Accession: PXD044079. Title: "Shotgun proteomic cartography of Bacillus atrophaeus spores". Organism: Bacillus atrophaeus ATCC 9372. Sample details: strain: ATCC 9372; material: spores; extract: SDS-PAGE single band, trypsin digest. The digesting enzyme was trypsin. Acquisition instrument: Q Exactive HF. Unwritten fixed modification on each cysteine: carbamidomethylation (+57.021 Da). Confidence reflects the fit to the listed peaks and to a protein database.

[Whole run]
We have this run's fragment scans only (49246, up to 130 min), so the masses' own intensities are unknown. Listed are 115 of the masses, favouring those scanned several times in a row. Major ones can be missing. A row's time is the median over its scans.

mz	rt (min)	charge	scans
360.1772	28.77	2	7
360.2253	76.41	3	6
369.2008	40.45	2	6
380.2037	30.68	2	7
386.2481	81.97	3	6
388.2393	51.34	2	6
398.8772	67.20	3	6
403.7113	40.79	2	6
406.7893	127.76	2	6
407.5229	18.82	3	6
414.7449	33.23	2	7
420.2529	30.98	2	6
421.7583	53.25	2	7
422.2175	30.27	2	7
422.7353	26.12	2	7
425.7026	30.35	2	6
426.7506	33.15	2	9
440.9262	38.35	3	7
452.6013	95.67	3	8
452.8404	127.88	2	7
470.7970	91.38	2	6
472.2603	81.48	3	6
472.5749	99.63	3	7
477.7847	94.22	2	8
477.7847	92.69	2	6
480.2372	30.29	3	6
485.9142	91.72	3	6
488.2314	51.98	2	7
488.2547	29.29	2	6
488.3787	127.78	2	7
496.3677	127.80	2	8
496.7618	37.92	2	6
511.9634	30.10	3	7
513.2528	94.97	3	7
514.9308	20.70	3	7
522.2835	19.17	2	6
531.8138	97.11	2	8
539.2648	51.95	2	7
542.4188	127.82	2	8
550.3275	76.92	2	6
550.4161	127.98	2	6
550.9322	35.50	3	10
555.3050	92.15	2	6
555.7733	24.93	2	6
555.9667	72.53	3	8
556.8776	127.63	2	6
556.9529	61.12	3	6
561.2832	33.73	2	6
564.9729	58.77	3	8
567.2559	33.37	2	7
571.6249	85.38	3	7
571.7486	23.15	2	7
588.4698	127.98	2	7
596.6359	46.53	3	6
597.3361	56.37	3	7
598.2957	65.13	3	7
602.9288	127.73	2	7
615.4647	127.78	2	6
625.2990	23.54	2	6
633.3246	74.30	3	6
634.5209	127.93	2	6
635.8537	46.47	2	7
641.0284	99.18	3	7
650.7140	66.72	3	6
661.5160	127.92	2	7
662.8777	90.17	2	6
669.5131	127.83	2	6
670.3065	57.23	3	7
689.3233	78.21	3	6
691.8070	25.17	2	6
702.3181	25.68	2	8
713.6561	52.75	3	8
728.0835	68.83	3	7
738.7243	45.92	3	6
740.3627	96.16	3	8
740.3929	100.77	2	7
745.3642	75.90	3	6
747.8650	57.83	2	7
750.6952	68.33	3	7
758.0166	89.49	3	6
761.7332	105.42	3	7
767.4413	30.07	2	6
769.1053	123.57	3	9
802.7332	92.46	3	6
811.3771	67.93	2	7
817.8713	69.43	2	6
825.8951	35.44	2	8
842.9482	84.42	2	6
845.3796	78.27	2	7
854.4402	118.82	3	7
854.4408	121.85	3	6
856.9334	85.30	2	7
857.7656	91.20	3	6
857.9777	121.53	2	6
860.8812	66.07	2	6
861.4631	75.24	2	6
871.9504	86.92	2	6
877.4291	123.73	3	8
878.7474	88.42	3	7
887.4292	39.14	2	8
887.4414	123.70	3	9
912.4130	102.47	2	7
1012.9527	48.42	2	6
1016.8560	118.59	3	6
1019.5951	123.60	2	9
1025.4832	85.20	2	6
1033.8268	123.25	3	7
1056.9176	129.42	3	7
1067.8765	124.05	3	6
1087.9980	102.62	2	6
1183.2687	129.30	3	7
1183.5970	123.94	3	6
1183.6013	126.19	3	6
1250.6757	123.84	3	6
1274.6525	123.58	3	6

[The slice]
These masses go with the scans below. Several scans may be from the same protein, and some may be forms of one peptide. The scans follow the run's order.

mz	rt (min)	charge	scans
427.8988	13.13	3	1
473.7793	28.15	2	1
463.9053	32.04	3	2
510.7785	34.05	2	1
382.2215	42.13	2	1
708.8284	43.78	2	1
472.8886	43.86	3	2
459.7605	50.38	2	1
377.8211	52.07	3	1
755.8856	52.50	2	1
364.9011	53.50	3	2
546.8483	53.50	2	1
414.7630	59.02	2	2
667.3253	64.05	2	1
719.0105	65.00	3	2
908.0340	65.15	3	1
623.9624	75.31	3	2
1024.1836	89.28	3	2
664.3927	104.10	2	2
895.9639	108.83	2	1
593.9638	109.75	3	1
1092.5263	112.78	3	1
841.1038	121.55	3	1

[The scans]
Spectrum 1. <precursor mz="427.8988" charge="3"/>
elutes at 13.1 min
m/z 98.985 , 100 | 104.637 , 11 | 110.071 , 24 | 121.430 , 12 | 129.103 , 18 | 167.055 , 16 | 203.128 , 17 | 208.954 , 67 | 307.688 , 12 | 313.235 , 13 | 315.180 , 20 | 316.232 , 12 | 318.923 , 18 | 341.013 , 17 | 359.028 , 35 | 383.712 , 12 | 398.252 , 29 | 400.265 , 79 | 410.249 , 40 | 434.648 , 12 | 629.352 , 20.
Leading candidate: SGKGSVHHVAFR
Confidence in the match: 0.60
Protein: Hydroquinone-specific extradiol dioxygenase (BATR1942_04115, A0ABN3Z886), if the peptide is right
Interpreted peaks: imm H = 110.071 | y5^2 = 315.180 | y6^2 = 383.712 | y5 = 629.352

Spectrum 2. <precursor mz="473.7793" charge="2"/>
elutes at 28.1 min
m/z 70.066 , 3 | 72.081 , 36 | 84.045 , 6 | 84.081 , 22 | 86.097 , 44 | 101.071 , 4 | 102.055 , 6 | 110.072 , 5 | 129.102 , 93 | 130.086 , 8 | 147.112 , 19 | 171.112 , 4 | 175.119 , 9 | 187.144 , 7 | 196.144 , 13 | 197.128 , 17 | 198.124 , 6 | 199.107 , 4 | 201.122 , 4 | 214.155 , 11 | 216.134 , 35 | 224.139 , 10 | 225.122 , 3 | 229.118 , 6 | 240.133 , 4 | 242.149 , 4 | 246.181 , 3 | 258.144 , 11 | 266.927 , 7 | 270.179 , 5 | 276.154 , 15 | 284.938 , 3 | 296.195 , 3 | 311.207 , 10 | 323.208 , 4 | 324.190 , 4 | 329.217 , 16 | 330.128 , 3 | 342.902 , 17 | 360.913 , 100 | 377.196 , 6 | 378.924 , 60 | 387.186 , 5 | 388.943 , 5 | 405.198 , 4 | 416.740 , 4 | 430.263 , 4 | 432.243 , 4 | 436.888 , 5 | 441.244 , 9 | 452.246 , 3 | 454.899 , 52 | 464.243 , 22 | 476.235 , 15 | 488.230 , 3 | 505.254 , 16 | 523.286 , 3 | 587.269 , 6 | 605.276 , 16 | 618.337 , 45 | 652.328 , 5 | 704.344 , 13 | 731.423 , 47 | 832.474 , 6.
Leading candidate: SKIIQAMR
Confidence in the match: 0.99
Protein: Lysine--tRNA ligase (lysS, A0ABN3ZEX4)
Interpreted peaks: imm Q-NH3 = 84.045 | imm K-NH3 = 84.081 | imm L/I = 86.097 | imm Q = 101.071 | y1 = 175.119 | b2-H2O = 198.124 | b2-NH3 = 199.107 | b2 = 216.134 | b3-H2O = 311.207 | b3 = 329.217 | y3 = 377.196 | y7^2 = 430.263 | y4-NH3 = 488.230 | y4 = 505.254 | y5 = 618.337 | y6 = 731.423

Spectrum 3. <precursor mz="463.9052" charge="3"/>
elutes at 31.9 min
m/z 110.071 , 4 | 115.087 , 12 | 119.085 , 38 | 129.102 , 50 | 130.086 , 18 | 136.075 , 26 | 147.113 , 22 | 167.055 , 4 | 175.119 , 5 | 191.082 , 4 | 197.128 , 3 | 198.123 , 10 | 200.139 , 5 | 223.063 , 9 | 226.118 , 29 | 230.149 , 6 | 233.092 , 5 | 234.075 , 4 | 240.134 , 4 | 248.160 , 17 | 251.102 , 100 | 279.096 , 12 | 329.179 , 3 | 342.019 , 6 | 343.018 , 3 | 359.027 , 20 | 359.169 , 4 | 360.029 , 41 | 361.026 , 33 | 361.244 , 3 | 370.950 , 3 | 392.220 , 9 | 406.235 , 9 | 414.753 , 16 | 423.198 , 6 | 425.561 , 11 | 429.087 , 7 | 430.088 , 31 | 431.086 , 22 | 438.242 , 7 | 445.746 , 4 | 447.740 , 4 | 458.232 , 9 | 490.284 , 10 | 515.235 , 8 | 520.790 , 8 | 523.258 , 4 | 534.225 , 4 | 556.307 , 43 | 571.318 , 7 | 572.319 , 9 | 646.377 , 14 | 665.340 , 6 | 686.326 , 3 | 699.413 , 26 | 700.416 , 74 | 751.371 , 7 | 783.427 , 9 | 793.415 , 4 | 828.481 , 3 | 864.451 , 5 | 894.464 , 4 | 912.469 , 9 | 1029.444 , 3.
Leading candidate: DYAKEHGVEITK
Confidence in the match: 0.99
Protein: Lysine--tRNA ligase (lysS, A0ABN3ZEX4)
Interpreted peaks: imm H = 110.071 | y1-H2O = 129.102 | y1-NH3 = 130.086 | imm Y = 136.075 | y1 = 147.113 | y2-H2O = 230.149 | y2 = 248.160 | a2 = 251.102 | b2 = 279.096 | AKE internal = 329.179 | y3 = 361.244 | y7^2 = 392.220 | EHGV internal = 423.198 | y11^3 = 425.561 | y8-H2O^2 = 447.740 | precursor-NH3^3 = 458.232 | y4 = 490.284 | b9^2 = 515.235 | y9^2 = 520.790 | y10^2 = 556.307 | y5-NH3 = 572.319 | y6 = 646.377 | y7 = 783.427 | y8-H2O = 894.464 | y8 = 912.469 | b9 = 1029.444

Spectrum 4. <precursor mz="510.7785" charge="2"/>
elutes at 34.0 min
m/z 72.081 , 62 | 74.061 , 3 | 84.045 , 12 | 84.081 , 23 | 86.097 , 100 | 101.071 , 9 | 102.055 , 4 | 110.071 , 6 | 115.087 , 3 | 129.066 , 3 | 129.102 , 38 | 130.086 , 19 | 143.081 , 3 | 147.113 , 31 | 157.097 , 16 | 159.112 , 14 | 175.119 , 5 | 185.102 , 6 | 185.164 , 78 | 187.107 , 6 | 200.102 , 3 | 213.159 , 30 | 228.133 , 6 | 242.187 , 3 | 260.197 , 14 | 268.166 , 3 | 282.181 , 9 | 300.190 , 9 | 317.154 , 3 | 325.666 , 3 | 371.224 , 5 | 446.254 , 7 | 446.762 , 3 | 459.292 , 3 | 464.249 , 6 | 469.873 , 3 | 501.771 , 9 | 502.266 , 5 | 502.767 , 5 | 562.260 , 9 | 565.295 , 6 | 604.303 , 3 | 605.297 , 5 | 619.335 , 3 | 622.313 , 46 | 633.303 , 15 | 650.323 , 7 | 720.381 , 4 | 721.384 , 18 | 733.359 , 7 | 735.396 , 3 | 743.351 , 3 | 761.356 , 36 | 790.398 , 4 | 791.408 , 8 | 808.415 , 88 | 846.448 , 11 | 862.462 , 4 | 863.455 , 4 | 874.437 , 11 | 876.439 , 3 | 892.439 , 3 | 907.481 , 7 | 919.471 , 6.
Leading candidate: ERFEAQLK
Confidence in the match: 0.99
Protein: Lysine--tRNA ligase (lysS, A0ABN3ZEX4)
Interpreted peaks: imm E-H2O = 84.045 | imm K-NH3 = 84.081 | imm L/I = 86.097 | imm Q = 101.071 | a1 = 102.055 | y1-H2O = 129.102 | y1-NH3 = 130.086 | y1 = 147.113 | y2-H2O = 242.187 | y2 = 260.197 | b5^2 = 317.154 | y3-NH3 = 371.224 | y7^2 = 446.254 | y4 = 459.292 | precursor-H2O^2 = 501.771 | precursor-NH3^2 = 502.266 | precursor-NH3^2+i = 502.767 | b4 = 562.260 | b5 = 633.303 | a6 = 733.359 | y6 = 735.396 | b6-H2O = 743.351 | b6 = 761.356 | a7 = 846.448 | b7 = 874.437
Likely co-fragmented peptide: IVSVGTTSTR (2+), giving y1 = 175.119 | b2 = 213.159 | b3 = 300.190 | y4 = 464.249 | y5 = 565.295 | y6 = 622.313 | y7 = 721.384 | y8 = 808.415 | y9 = 907.481

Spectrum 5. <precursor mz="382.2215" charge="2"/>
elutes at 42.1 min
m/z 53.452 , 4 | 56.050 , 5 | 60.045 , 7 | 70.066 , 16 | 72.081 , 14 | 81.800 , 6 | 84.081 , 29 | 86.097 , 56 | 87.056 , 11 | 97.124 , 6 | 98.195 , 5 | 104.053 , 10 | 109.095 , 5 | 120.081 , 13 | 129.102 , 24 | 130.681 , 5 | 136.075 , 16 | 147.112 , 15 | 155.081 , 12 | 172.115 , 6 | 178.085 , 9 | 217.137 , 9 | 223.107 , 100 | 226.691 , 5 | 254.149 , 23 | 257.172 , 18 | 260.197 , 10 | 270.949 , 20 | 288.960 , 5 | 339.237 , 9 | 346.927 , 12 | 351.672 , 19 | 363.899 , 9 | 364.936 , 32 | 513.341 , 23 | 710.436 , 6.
Leading candidate: SYPGVIK
Confidence in the match: 0.85
Protein: Nucleotide sugar epimerase (BATR1942_16820, A0ABN3ZH36)
Interpreted peaks: a1 = 60.045 | imm P = 70.066 | imm V = 72.081 | imm K-NH3 = 84.081 | imm L/I = 86.097 | y1-H2O = 129.102 | imm Y = 136.075 | y1 = 147.112 | PG internal = 155.081 | a2 = 223.107 | PGV internal = 254.149 | y5^2 = 257.172 | y2 = 260.197 | y5 = 513.341

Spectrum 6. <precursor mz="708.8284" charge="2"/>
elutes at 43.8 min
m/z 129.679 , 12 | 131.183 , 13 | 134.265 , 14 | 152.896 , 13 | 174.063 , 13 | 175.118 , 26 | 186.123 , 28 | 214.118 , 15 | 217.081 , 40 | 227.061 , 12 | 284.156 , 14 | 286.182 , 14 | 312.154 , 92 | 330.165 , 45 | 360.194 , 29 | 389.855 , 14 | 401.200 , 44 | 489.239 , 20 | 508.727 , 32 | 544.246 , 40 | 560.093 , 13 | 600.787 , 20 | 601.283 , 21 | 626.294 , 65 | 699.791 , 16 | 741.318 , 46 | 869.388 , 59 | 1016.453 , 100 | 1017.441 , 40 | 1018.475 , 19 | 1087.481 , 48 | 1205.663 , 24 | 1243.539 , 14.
Leading candidate: DTLAFQDHEGQR
Confidence in the match: 0.99
Protein: Hydroquinone-specific extradiol dioxygenase (BATR1942_04115, A0ABN3Z886)
Interpreted peaks: y1 = 175.118 | b2 = 217.081 | b3-H2O = 312.154 | b3 = 330.165 | y3 = 360.194 | b4 = 401.200 | y4 = 489.239 | y8^2 = 508.727 | y9^2 = 544.246 | y10^2 = 600.787 | y5 = 626.294 | y6 = 741.318 | y7 = 869.388 | y8 = 1016.453 | y9 = 1087.481

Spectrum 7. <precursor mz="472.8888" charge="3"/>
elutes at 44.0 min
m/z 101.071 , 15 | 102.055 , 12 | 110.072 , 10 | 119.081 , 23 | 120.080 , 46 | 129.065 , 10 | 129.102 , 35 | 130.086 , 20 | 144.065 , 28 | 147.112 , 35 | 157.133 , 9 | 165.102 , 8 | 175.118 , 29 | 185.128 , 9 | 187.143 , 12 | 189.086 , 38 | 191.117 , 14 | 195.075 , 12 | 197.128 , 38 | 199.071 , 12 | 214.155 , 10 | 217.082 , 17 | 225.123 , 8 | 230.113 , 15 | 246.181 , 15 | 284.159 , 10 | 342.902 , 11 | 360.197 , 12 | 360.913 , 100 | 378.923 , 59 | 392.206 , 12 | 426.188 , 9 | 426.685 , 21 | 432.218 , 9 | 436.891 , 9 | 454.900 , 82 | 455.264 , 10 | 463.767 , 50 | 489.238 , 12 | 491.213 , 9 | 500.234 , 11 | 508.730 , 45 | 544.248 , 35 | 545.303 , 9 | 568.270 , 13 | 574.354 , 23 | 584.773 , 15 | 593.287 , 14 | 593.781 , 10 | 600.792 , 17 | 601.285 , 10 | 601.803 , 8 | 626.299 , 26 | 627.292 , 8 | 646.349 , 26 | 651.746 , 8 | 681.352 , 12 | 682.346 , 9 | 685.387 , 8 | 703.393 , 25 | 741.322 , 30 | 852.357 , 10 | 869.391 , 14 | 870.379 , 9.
Same neutral mass as scan 6, in a different charge state and at about the same time. Shared peaks include scan 6's y3, y4, y5, y6, y7, y8^2, y9^2 and y10^2.
Leading candidate: DTLAFQDHEGQR
Confidence in the match: 0.99
Protein: Hydroquinone-specific extradiol dioxygenase (BATR1942_04115, A0ABN3Z886)
Interpreted peaks: imm Q = 101.071 | imm E = 102.055 | imm H = 110.072 | imm F = 120.080 | y1 = 175.118 | a2 = 189.086 | b2-H2O = 199.071 | b2 = 217.082 | y3 = 360.197 | y7-H2O^2 = 426.188 | y7-NH3^2 = 426.685 | y4 = 489.238 | y8^2 = 508.730 | y9^2 = 544.248 | y10^2 = 600.792 | y5 = 626.299 | y6 = 741.322 | y7-NH3 = 852.357 | y7 = 869.391

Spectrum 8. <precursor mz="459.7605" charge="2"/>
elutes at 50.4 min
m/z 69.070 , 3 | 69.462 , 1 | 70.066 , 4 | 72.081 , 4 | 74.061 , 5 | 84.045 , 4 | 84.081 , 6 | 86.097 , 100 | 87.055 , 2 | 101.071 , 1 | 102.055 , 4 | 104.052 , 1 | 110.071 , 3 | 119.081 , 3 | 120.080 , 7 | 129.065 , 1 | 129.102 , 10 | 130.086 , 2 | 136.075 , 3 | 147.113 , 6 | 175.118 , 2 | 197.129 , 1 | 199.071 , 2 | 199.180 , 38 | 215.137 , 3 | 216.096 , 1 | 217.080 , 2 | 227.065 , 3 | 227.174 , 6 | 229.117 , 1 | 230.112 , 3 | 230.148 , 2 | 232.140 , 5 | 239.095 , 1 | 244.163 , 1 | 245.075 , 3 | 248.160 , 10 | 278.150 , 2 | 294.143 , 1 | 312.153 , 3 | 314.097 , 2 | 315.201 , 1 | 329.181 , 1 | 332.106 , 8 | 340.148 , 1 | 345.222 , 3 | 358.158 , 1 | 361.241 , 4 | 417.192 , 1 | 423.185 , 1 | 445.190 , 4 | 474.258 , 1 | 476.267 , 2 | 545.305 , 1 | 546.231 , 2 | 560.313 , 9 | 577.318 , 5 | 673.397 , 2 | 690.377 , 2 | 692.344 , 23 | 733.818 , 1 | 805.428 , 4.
Leading candidate: IIDTDITK
Confidence in the match: 0.99
Protein: HPr kinase/phosphorylase (hprK, A0ABM5M1I9)
Interpreted peaks: imm T = 74.061 | imm K-NH3 = 84.081 | imm L/I = 86.097 | y1-H2O = 129.102 | y1-NH3 = 130.086 | y1 = 147.113 | IT-H2O internal = 197.129 | DT-H2O internal = 199.071 | a2 = 199.180 | IT internal = 215.137 | DT internal = 217.080 | b2 = 227.174 | ID internal = 229.117 | y2-H2O = 230.148 | y2 = 248.160 | DTD-H2O internal = 314.097 | DTD internal = 332.106 | y3 = 361.241 | IDTD internal = 445.190 | y4 = 476.267 | y5 = 577.318 | y6 = 692.344 | y7 = 805.428

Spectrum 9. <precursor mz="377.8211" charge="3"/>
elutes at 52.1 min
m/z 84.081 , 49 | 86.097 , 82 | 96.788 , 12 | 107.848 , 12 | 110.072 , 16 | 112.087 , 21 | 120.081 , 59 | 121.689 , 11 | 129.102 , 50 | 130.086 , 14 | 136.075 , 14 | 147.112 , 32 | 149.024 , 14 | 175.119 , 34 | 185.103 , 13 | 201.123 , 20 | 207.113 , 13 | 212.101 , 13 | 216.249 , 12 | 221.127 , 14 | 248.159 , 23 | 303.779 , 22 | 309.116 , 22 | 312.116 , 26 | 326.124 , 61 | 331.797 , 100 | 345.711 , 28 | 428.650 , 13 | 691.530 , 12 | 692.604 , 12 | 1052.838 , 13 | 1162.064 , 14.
Leading candidate: unidentified

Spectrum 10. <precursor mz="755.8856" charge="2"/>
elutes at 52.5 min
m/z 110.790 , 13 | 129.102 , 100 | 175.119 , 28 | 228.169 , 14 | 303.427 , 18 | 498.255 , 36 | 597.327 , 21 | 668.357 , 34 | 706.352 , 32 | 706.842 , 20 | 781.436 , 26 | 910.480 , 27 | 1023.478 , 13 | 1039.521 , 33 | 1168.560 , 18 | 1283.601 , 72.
Leading candidate: VKDEEELAVWHR
Confidence in the match: 0.99
Protein: Hydroquinone-specific extradiol dioxygenase (BATR1942_04115, A0ABN3Z886)
Interpreted peaks: y1 = 175.119 | b2 = 228.169 | y3 = 498.255 | y4 = 597.327 | y5 = 668.357 | y11^2 = 706.352 | y6 = 781.436 | y7 = 910.480 | y8 = 1039.521 | y9 = 1168.560 | y10 = 1283.601

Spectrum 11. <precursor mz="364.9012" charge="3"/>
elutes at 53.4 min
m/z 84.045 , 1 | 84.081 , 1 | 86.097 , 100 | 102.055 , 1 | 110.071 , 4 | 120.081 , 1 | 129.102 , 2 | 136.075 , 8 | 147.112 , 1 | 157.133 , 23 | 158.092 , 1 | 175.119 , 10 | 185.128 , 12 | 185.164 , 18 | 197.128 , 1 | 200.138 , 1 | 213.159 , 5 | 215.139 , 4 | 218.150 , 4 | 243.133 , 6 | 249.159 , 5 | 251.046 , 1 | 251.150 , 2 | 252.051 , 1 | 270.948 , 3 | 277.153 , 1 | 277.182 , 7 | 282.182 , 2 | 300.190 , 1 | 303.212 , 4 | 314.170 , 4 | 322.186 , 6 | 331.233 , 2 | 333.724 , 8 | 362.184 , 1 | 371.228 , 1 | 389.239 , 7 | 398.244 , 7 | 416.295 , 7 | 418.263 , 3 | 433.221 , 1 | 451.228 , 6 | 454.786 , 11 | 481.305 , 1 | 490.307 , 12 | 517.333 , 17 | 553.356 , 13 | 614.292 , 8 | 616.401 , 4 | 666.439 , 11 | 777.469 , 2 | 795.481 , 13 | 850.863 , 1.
Leading candidate: IAIELHLKR
Confidence in the match: 0.99
Protein: Lysine--tRNA ligase (lysS, A0ABN3ZEX4)
Interpreted peaks: imm E-H2O = 84.045 | imm K-NH3 = 84.081 | imm L/I = 86.097 | imm E = 102.055 | imm H = 110.071 | a2 = 157.133 | y1-NH3 = 158.092 | y1 = 175.119 | b2 = 185.128 | y3-NH3^2 = 200.138 | IE-CO internal = 215.139 | IE internal = 243.133 | LH internal = 251.150 | y4^2 = 277.182 | y2 = 303.212 | AIE internal = 314.170 | y5^2 = 333.724 | y6-H2O^2 = 389.239 | y6^2 = 398.244 | y3 = 416.295 | y7^2 = 454.786 | y8^2 = 490.307 | y4 = 553.356 | y5 = 666.439 | y6-H2O = 777.469 | y6 = 795.481
Likely co-fragmented peptide: LVVSIAK (2+), giving y1 = 147.112 | b2 = 213.159 | y2 = 218.150 | y3 = 331.233 | y4 = 418.263 | y5 = 517.333 | y6 = 616.401

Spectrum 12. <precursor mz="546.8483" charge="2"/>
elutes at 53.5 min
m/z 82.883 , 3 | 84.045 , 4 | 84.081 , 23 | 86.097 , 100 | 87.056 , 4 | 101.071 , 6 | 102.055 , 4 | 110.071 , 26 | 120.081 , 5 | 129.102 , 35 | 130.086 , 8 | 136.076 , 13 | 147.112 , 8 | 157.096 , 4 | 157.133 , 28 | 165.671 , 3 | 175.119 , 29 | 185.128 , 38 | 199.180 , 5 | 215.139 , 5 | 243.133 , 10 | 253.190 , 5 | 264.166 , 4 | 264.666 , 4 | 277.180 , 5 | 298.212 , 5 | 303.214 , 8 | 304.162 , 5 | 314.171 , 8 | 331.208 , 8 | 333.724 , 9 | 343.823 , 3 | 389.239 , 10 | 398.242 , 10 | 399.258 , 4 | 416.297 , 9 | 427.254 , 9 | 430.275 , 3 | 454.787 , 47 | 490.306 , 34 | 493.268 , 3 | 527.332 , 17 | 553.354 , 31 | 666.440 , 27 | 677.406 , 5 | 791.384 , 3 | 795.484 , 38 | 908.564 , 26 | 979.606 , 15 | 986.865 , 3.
The same neutral mass as scan 11, at another charge and at about the same time. Shared peaks include that scan's y4, y4^2, y5, y5^2, y6, y6^2, y7^2 and y8^2.
Leading candidate: IAIELHLKR
Confidence in the match: 0.99
Protein: Lysine--tRNA ligase (lysS, A0ABN3ZEX4)
Interpreted peaks: imm E-H2O = 84.045 | imm K-NH3 = 84.081 | imm L/I = 86.097 | imm E = 102.055 | imm H = 110.071 | a2 = 157.133 | y1 = 175.119 | b2 = 185.128 | IE-CO internal = 215.139 | IE internal = 243.133 | y4^2 = 277.180 | b3 = 298.212 | y2 = 303.214 | AIE internal = 314.171 | y5^2 = 333.724 | y6-H2O^2 = 389.239 | y6^2 = 398.242 | a4 = 399.258 | y3 = 416.297 | b4 = 427.254 | y7^2 = 454.787 | y8^2 = 490.306 | y4 = 553.354 | y5 = 666.440 | y6 = 795.484 | y7 = 908.564 | y8 = 979.606

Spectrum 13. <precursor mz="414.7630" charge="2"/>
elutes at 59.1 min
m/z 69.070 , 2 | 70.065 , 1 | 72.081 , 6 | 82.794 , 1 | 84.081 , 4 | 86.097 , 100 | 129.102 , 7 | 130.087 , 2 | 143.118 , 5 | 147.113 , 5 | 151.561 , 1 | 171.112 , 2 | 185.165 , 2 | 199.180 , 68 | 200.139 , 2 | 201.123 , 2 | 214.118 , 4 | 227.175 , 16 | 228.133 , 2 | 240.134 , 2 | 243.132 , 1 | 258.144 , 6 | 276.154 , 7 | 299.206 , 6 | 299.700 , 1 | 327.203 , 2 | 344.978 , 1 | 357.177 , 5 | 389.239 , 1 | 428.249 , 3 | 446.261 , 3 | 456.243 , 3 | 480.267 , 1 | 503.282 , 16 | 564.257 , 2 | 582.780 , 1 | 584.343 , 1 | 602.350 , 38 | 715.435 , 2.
Leading candidate: LIVGGLEK
Confidence in the match: 0.99
Protein: Lysine--tRNA ligase (lysS, A0ABN3ZEX4)
Interpreted peaks: imm V = 72.081 | imm K-NH3 = 84.081 | imm L/I = 86.097 | y1-H2O = 129.102 | y1-NH3 = 130.087 | GL-CO internal = 143.118 | y1 = 147.113 | GL internal = 171.112 | a2 = 199.180 | VGG internal = 214.118 | b2 = 227.175 | GGL internal = 228.133 | LE internal = 243.132 | y2-H2O = 258.144 | y2 = 276.154 | IVGG internal = 327.203 | GGLE internal = 357.177 | y3 = 389.239 | y4-H2O = 428.249 | y4 = 446.261 | y5 = 503.282 | y6-H2O = 584.343 | y6 = 602.350 | y7 = 715.435

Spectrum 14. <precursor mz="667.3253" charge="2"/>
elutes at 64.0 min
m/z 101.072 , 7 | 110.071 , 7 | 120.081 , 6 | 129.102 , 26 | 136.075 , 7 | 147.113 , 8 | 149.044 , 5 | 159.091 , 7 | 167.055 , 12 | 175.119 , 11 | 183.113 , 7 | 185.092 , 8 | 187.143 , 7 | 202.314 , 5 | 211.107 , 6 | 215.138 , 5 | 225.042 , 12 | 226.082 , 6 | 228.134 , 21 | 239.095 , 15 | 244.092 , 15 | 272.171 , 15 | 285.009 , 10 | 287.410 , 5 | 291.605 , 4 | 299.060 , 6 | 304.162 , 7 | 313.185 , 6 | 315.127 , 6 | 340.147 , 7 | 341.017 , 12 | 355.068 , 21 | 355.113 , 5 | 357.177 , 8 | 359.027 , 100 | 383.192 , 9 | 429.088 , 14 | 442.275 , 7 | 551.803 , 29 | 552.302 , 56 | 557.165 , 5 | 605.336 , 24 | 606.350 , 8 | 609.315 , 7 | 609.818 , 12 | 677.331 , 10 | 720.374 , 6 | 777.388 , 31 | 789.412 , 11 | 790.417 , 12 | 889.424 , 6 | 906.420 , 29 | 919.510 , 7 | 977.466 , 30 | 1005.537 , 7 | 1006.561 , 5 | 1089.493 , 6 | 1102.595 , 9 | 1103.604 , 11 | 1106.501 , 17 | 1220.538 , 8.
Leading candidate: INEAEGDYGLPR
Confidence in the match: 0.99
Protein: Putative pre-16S rRNA nuclease (BATR1942_11410, A0ABM5LZA0)
Interpreted peaks: imm Y = 136.075 | y1 = 175.119 | b2-NH3 = 211.107 | b2 = 228.134 | y2 = 272.171 | NEA internal = 315.127 | b3-NH3 = 340.147 | b3 = 357.177 | y4 = 442.275 | y5 = 605.336 | y6 = 720.374 | y7 = 777.388 | y8 = 906.420 | y9 = 977.466 | y10-NH3 = 1089.493 | y10 = 1106.501 | y11 = 1220.538

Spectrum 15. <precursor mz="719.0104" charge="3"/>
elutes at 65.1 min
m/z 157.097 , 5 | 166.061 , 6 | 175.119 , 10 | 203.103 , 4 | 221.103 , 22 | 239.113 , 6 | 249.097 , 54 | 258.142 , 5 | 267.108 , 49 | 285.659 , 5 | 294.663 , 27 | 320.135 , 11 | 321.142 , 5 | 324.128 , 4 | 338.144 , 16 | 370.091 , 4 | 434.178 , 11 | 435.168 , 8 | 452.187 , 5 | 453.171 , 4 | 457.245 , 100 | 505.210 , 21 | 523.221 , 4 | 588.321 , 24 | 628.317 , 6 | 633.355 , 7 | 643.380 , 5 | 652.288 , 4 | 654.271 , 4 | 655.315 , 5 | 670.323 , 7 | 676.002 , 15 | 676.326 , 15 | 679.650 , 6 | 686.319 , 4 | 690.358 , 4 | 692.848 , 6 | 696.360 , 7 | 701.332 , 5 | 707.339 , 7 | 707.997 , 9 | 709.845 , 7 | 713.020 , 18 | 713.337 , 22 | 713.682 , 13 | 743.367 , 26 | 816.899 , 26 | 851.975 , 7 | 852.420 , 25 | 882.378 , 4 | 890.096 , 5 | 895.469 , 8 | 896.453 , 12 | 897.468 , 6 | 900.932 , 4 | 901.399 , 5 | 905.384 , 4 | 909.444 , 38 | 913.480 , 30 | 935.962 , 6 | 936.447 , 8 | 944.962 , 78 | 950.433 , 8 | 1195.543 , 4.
Leading candidate: EHANAFTELNDPIDQRER
Confidence in the match: 0.99
Protein: Lysine--tRNA ligase (lysS, A0ABN3ZEX4)
Interpreted peaks: y1 = 175.119 | a2 = 239.113 | b2-H2O = 249.097 | b2 = 267.108 | y4-H2O^2 = 285.659 | y4^2 = 294.663 | b3-H2O = 320.135 | b3 = 338.144 | b4-H2O = 434.178 | b4-NH3 = 435.168 | b4 = 452.187 | y7^2 = 457.245 | b5-H2O = 505.210 | b5 = 523.221 | y4 = 588.321 | y10^2 = 628.317 | b6-H2O = 652.288 | y5-NH3 = 686.319 | y11^2 = 692.848 | precursor-NH3^3 = 713.337 | y12^2 = 743.367 | y13^2 = 816.899 | y14^2 = 852.420 | b8-H2O = 882.378 | y7-H2O = 895.469 | y7-NH3 = 896.453 | y15-NH3^2 = 900.932 | y15^2 = 909.444 | y7 = 913.480 | y16-H2O^2 = 935.962 | y16-NH3^2 = 936.447 | y16^2 = 944.962

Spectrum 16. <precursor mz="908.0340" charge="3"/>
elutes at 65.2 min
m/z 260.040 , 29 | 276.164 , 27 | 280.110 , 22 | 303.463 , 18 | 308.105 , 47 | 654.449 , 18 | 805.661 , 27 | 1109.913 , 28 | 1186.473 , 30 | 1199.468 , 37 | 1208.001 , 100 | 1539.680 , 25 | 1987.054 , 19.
Leading candidate: no confident match

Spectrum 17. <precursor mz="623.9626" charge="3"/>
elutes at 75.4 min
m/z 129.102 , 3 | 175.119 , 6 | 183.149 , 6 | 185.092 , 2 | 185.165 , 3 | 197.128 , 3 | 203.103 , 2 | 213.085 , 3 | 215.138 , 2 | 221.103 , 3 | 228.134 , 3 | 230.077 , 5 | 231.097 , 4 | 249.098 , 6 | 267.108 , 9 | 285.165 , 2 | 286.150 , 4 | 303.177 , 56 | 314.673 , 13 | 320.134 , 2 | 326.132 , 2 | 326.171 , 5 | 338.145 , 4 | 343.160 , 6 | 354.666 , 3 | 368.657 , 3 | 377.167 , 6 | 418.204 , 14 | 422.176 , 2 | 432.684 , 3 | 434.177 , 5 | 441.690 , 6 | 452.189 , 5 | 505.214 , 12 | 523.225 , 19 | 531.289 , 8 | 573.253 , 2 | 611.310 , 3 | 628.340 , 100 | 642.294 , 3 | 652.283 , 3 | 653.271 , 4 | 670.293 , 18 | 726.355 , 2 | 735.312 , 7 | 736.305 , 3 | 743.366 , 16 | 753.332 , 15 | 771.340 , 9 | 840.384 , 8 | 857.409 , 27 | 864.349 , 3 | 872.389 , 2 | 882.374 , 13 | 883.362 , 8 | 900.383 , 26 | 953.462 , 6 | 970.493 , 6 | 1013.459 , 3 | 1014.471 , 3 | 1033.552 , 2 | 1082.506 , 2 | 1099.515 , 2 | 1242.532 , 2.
Relative to scan 15, the neutral mass is about 285.14 Da lighter. The peaks in common include scan 15's b2, b3, b4, b5 and y1. Shifted by that mass, divided by the ion's charge: that scan's y4 to 303.177 (y2 here), y7 to 628.340 (y5 here), y7^2 to 314.673 (y5^2 here).
Leading candidate: EHANAFTELNDPIDQR
Confidence in the match: 0.99
Protein: Lysine--tRNA ligase (lysS, A0ABN3ZEX4)
Interpreted peaks: y1 = 175.119 | DP-CO internal = 185.092 | TE-CO internal = 203.103 | DP internal = 213.085 | LN internal = 228.134 | ND internal = 230.077 | TE internal = 231.097 | b2-H2O = 249.098 | b2 = 267.108 | y2-H2O = 285.165 | y2-NH3 = 286.150 | y2 = 303.177 | y5^2 = 314.673 | b3-H2O = 320.134 | DPI internal = 326.171 | b3 = 338.145 | LND internal = 343.160 | b7-H2O^2 = 377.167 | y3 = 418.204 | b4-H2O = 434.177 | b8-H2O^2 = 441.690 | b4 = 452.189 | b5-H2O = 505.214 | b5 = 523.225 | y4 = 531.289 | y5-NH3 = 611.310 | y5 = 628.340 | a6 = 642.294 | b6-H2O = 652.283 | b6-NH3 = 653.271 | b6 = 670.293 | y6 = 743.366 | b7-H2O = 753.332 | b7 = 771.340 | y7-NH3 = 840.384 | y7 = 857.409 | a8 = 872.389 | b8-H2O = 882.374 | b8-NH3 = 883.362 | b8 = 900.383 | y8-NH3 = 953.462 | y8 = 970.493 | b9 = 1013.459 | b9+i = 1014.471 | y9-NH3 = 1082.506 | b11 = 1242.532

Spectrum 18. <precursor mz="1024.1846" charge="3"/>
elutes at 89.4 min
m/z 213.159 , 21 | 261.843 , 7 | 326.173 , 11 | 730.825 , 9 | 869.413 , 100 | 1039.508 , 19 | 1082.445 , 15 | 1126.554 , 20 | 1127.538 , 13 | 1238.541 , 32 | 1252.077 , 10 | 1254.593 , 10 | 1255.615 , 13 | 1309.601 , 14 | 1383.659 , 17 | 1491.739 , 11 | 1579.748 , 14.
Leading candidate: LVLTADEKGKDYGTPVEQSGIPAEYSFR
Confidence in the match: 0.90
Protein: Hydroquinone-specific extradiol dioxygenase (BATR1942_04115, A0ABN3Z886)
Interpreted peaks: b2 = 213.159 | PVE internal = 326.173 | y7 = 869.413 | y9 = 1039.508 | y10 = 1126.554 | y11 = 1254.593 | y12 = 1383.659 | y14 = 1579.748

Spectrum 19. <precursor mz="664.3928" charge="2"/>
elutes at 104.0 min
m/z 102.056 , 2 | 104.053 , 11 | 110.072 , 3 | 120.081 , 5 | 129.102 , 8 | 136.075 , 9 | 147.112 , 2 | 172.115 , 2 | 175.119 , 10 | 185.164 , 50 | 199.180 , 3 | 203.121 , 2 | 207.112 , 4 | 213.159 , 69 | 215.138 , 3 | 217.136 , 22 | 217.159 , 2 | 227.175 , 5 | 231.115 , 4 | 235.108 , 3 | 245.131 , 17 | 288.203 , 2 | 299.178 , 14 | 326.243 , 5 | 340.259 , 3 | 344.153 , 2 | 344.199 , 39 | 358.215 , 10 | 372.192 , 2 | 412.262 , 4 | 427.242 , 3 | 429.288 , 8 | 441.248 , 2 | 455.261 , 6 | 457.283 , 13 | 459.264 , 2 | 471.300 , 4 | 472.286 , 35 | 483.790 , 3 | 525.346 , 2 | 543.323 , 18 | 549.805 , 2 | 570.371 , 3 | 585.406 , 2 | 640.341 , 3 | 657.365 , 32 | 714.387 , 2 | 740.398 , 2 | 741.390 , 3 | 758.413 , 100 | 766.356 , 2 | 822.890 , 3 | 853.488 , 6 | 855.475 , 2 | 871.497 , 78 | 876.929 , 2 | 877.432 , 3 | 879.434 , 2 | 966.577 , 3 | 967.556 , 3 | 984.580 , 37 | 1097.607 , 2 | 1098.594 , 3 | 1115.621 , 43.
Leading candidate: LVMLLTNAPSIR
Confidence in the match: 0.99
Protein: Lysine--tRNA ligase (lysS, A0ABN3ZEX4)
Interpreted peaks: imm M = 104.053 | y1 = 175.119 | a2 = 185.164 | LL-CO internal = 199.180 | VM-CO internal = 203.121 | b2 = 213.159 | LT internal = 215.138 | ML-CO internal = 217.136 | LL internal = 227.175 | VM internal = 231.115 | ML internal = 245.131 | y2 = 288.203 | b3 = 344.199 | MLL internal = 358.215 | y8-H2O^2 = 427.242 | a4 = 429.288 | y4-NH3 = 455.261 | b4 = 457.283 | MLLT internal = 459.264 | y4 = 472.286 | y9-H2O^2 = 483.790 | y5 = 543.323 | y10-NH3^2 = 549.805 | b5 = 570.371 | y6-NH3 = 640.341 | y6 = 657.365 | y7-H2O = 740.398 | y7-NH3 = 741.390 | y7 = 758.413 | y8-H2O = 853.488 | y8 = 871.497 | y9-H2O = 966.577 | y9-NH3 = 967.556 | y9 = 984.580 | y10-H2O = 1097.607 | y10-NH3 = 1098.594 | y10 = 1115.621

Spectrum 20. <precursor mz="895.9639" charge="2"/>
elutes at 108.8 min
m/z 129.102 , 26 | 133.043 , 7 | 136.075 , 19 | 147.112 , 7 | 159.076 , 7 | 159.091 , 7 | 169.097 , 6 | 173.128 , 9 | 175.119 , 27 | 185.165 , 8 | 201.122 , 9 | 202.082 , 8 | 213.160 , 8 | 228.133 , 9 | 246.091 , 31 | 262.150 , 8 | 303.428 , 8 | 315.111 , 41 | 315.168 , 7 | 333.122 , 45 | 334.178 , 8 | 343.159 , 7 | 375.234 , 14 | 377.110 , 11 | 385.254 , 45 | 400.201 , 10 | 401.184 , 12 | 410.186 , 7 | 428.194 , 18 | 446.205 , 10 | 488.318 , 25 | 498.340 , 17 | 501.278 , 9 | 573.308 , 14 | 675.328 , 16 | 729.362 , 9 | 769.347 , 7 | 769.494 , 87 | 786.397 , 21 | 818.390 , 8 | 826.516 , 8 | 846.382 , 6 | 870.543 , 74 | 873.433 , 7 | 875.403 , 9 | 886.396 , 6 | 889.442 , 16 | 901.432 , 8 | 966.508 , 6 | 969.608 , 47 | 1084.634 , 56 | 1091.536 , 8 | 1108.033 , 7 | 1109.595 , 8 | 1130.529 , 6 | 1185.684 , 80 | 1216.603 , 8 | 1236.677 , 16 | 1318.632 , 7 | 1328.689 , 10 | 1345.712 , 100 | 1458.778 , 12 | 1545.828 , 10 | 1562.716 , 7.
Leading candidate: MNSLCTDVTPAIILSR
Confidence in the match: 0.99
Protein: HPr kinase/phosphorylase (hprK, A0ABM5M1I9)
Interpreted peaks: imm C(cam) = 133.043 | PA internal = 169.097 | SL-CO internal = 173.128 | y1 = 175.119 | SL internal = 201.122 | NS internal = 202.082 | b2 = 246.091 | y2 = 262.150 | b3-H2O = 315.111 | NSL internal = 315.168 | b3 = 333.122 | y3 = 375.234 | CTD internal = 377.110 | b4-H2O = 428.194 | b4 = 446.205 | y4 = 488.318 | y7 = 769.494 | y8 = 870.543 | y9 = 969.608 | y10 = 1084.634 | y11 = 1185.684 | y12-NH3 = 1328.689 | y12 = 1345.712 | y14 = 1545.828

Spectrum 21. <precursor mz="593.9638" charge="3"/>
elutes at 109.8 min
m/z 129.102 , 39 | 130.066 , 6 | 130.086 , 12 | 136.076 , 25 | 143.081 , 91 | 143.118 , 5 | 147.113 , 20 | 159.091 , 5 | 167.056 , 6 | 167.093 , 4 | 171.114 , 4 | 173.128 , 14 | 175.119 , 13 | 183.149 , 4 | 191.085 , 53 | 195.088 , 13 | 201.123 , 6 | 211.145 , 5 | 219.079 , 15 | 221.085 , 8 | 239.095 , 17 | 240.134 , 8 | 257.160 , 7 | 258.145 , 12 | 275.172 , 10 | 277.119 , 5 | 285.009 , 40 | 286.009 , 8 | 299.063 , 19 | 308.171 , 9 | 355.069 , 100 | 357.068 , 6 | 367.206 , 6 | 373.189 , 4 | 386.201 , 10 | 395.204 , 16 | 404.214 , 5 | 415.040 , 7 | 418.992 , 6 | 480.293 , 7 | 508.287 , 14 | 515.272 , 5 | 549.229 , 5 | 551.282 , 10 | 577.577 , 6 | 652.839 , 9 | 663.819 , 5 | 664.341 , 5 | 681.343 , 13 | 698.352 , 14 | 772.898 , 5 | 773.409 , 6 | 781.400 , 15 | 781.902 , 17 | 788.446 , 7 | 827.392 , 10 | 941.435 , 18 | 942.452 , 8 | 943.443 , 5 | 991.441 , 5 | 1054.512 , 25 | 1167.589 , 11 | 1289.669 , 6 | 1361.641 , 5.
Leading candidate: SMTVGHIINEFFEQK
Confidence in the match: 0.99
Protein: Lysine--tRNA ligase (lysS, A0ABN3ZEX4)
Interpreted peaks: y1-H2O = 129.102 | y1-NH3 = 130.086 | y1 = 147.113 | a2 = 191.085 | b2 = 219.079 | y2-H2O = 257.160 | y2-NH3 = 258.145 | y2 = 275.172 | GHI internal = 308.171 | y3-H2O = 386.201 | TVGH internal = 395.204 | y3 = 404.214 | y4 = 551.282 | y10^2 = 652.839 | y11^2 = 681.343 | y5 = 698.352 | y13-NH3^2 = 772.898 | y13^2 = 781.400 | y13^2+i = 781.902 | y6 = 827.392 | y7 = 941.435 | y8 = 1054.512 | y9 = 1167.589

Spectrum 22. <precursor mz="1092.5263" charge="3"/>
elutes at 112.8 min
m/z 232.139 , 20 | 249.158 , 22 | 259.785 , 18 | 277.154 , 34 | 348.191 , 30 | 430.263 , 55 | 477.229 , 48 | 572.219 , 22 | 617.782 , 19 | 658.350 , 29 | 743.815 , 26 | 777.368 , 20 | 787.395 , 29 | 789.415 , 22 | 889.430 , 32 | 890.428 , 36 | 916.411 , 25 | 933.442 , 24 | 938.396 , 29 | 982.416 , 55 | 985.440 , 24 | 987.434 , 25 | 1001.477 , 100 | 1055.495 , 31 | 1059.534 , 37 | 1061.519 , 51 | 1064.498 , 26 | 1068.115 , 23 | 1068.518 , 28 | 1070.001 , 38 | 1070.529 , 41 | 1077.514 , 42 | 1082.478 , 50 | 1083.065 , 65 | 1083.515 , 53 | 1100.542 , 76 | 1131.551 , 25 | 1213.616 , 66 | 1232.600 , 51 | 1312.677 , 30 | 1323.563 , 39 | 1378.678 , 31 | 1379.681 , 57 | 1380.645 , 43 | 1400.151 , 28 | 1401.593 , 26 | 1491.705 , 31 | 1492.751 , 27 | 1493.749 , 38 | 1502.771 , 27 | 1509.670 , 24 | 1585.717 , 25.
Leading candidate: YIAEPPSSAFESGGDYQYVLVDVENNPSVK as its M+1 isotope
Confidence in the match: 0.85
Protein: Lipoprotein (BATR1942_09275, A0ABN3ZA50)
Interpreted peaks: a2 = 249.158 | b2 = 277.154 | b3 = 348.191 | y4 = 430.263 | b4 = 477.229 | y6 = 658.350 | y7 = 787.395 | y9 = 1001.477 | y10-NH3 = 1083.515 | y10 = 1100.542

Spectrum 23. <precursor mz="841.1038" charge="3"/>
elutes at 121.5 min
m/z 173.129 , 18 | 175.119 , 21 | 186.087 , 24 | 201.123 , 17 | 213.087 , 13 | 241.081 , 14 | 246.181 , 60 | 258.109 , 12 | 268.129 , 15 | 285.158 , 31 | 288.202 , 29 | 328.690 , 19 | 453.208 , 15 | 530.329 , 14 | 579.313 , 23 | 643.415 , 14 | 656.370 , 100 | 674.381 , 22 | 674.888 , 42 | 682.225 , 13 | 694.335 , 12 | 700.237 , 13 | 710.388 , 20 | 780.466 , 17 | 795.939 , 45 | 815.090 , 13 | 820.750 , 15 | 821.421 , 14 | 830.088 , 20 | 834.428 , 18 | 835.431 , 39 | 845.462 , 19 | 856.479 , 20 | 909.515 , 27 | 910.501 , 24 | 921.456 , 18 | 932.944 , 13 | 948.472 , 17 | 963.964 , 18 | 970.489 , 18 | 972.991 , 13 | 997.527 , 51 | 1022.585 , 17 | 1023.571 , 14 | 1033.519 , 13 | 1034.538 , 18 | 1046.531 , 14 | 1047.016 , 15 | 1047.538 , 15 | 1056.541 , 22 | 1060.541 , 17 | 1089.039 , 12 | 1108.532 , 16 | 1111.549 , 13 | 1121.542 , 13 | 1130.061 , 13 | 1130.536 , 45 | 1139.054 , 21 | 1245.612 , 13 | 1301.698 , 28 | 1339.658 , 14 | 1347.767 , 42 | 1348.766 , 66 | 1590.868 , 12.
Leading candidate: QEDQDTLVGN[+0.9840]APDLIEHLLEIR as its M+2 isotope
Confidence in the match: 0.80
Lower-ranked matches: QEDQDTLVGNAPDLIEHLLEIR as its M+3 isotope (0.05)
Either deamidation, or the instrument picked a heavier isotope.
Protein: HPr kinase/phosphorylase (hprK, A0ABM5M1I9)
Interpreted peaks, taking the likeliest candidate: y1 = 175.119 | b2-NH3 = 241.081 | b2 = 258.109 | y2 = 288.202 | y4 = 530.329 | y5 = 643.415 | y11^2 = 674.381 | y11^2+i = 674.888 | b6-NH3 = 700.237 | y6 = 780.466 | y14^2 = 795.939 | precursor-H2O^3 = 834.428 | y15^2 = 845.462 | y7 = 909.515 | y8 = 1022.585 | y11 = 1347.767 | y11+i = 1348.766 | y14 = 1590.868

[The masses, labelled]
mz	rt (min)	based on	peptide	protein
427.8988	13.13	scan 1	SGKGSVHHVAFR (uncertain)	Hydroquinone-specific extradiol dioxygenase (A0ABN3Z886), if the peptide is right
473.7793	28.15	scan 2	SKIIQAMR	lysS
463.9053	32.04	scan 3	DYAKEHGVEITK	lysS
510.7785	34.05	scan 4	ERFEAQLK	lysS
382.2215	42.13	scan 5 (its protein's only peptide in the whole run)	SYPGVIK	Nucleotide sugar epimerase (A0ABN3ZH36) (rests on one peptide)
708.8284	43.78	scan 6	DTLAFQDHEGQR	Hydroquinone-specific extradiol dioxygenase (A0ABN3Z886)
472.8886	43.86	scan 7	DTLAFQDHEGQR	Hydroquinone-specific extradiol dioxygenase (A0ABN3Z886)
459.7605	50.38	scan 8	IIDTDITK	hprK
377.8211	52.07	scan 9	unlabelled	-
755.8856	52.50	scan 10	VKDEEELAVWHR	Hydroquinone-specific extradiol dioxygenase (A0ABN3Z886)
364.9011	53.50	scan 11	IAIELHLKR	lysS
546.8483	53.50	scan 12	IAIELHLKR	lysS
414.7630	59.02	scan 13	LIVGGLEK	lysS
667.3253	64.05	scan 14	INEAEGDYGLPR	Putative pre-16S rRNA nuclease (A0ABM5LZA0)
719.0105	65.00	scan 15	EHANAFTELNDPIDQRER	lysS
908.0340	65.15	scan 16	unlabelled	-
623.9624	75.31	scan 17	EHANAFTELNDPIDQR	lysS
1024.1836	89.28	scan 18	LVLTADEKGKDYGTPVEQSGIPAEYSFR	Hydroquinone-specific extradiol dioxygenase (A0ABN3Z886)
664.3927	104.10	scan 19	LVMLLTNAPSIR	lysS
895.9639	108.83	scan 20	MNSLCTDVTPAIILSR	hprK
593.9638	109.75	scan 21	SMTVGHIINEFFEQK	lysS
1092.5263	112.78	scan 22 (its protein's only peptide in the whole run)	YIAEPPSSAFESGGDYQYVLVDVENNPSVK as its M+1 isotope	Lipoprotein (A0ABN3ZA50) (rests on one peptide)
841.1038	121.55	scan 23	QEDQDTLVGN[+0.9840]APDLIEHLLEIR as its M+2 isotope (uncertain)	hprK

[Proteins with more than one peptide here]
- Scans 2, 3, 4, 11, 12, 13, 15, 17, 19 and 21: 9 peptides of Lysine--tRNA ligase (lysS, A0ABN3ZEX4). These scans cover residues 184-191, 234-250, 348-374, 417-440 and 477-488 of its 499 residues.
- Scans 6, 7, 10 and 18: 3 peptides of Hydroquinone-specific extradiol dioxygenase (BATR1942_04115, A0ABN3Z886). These scans cover residues 114-153 and 231-242 of its 316 residues. Scan 1 may belong here too.
- Scans 8, 20 and 23: 3 peptides of HPr kinase/phosphorylase (hprK, A0ABM5M1I9). These scans cover residues 75-90, 183-204 and 253-260 of its 310 residues.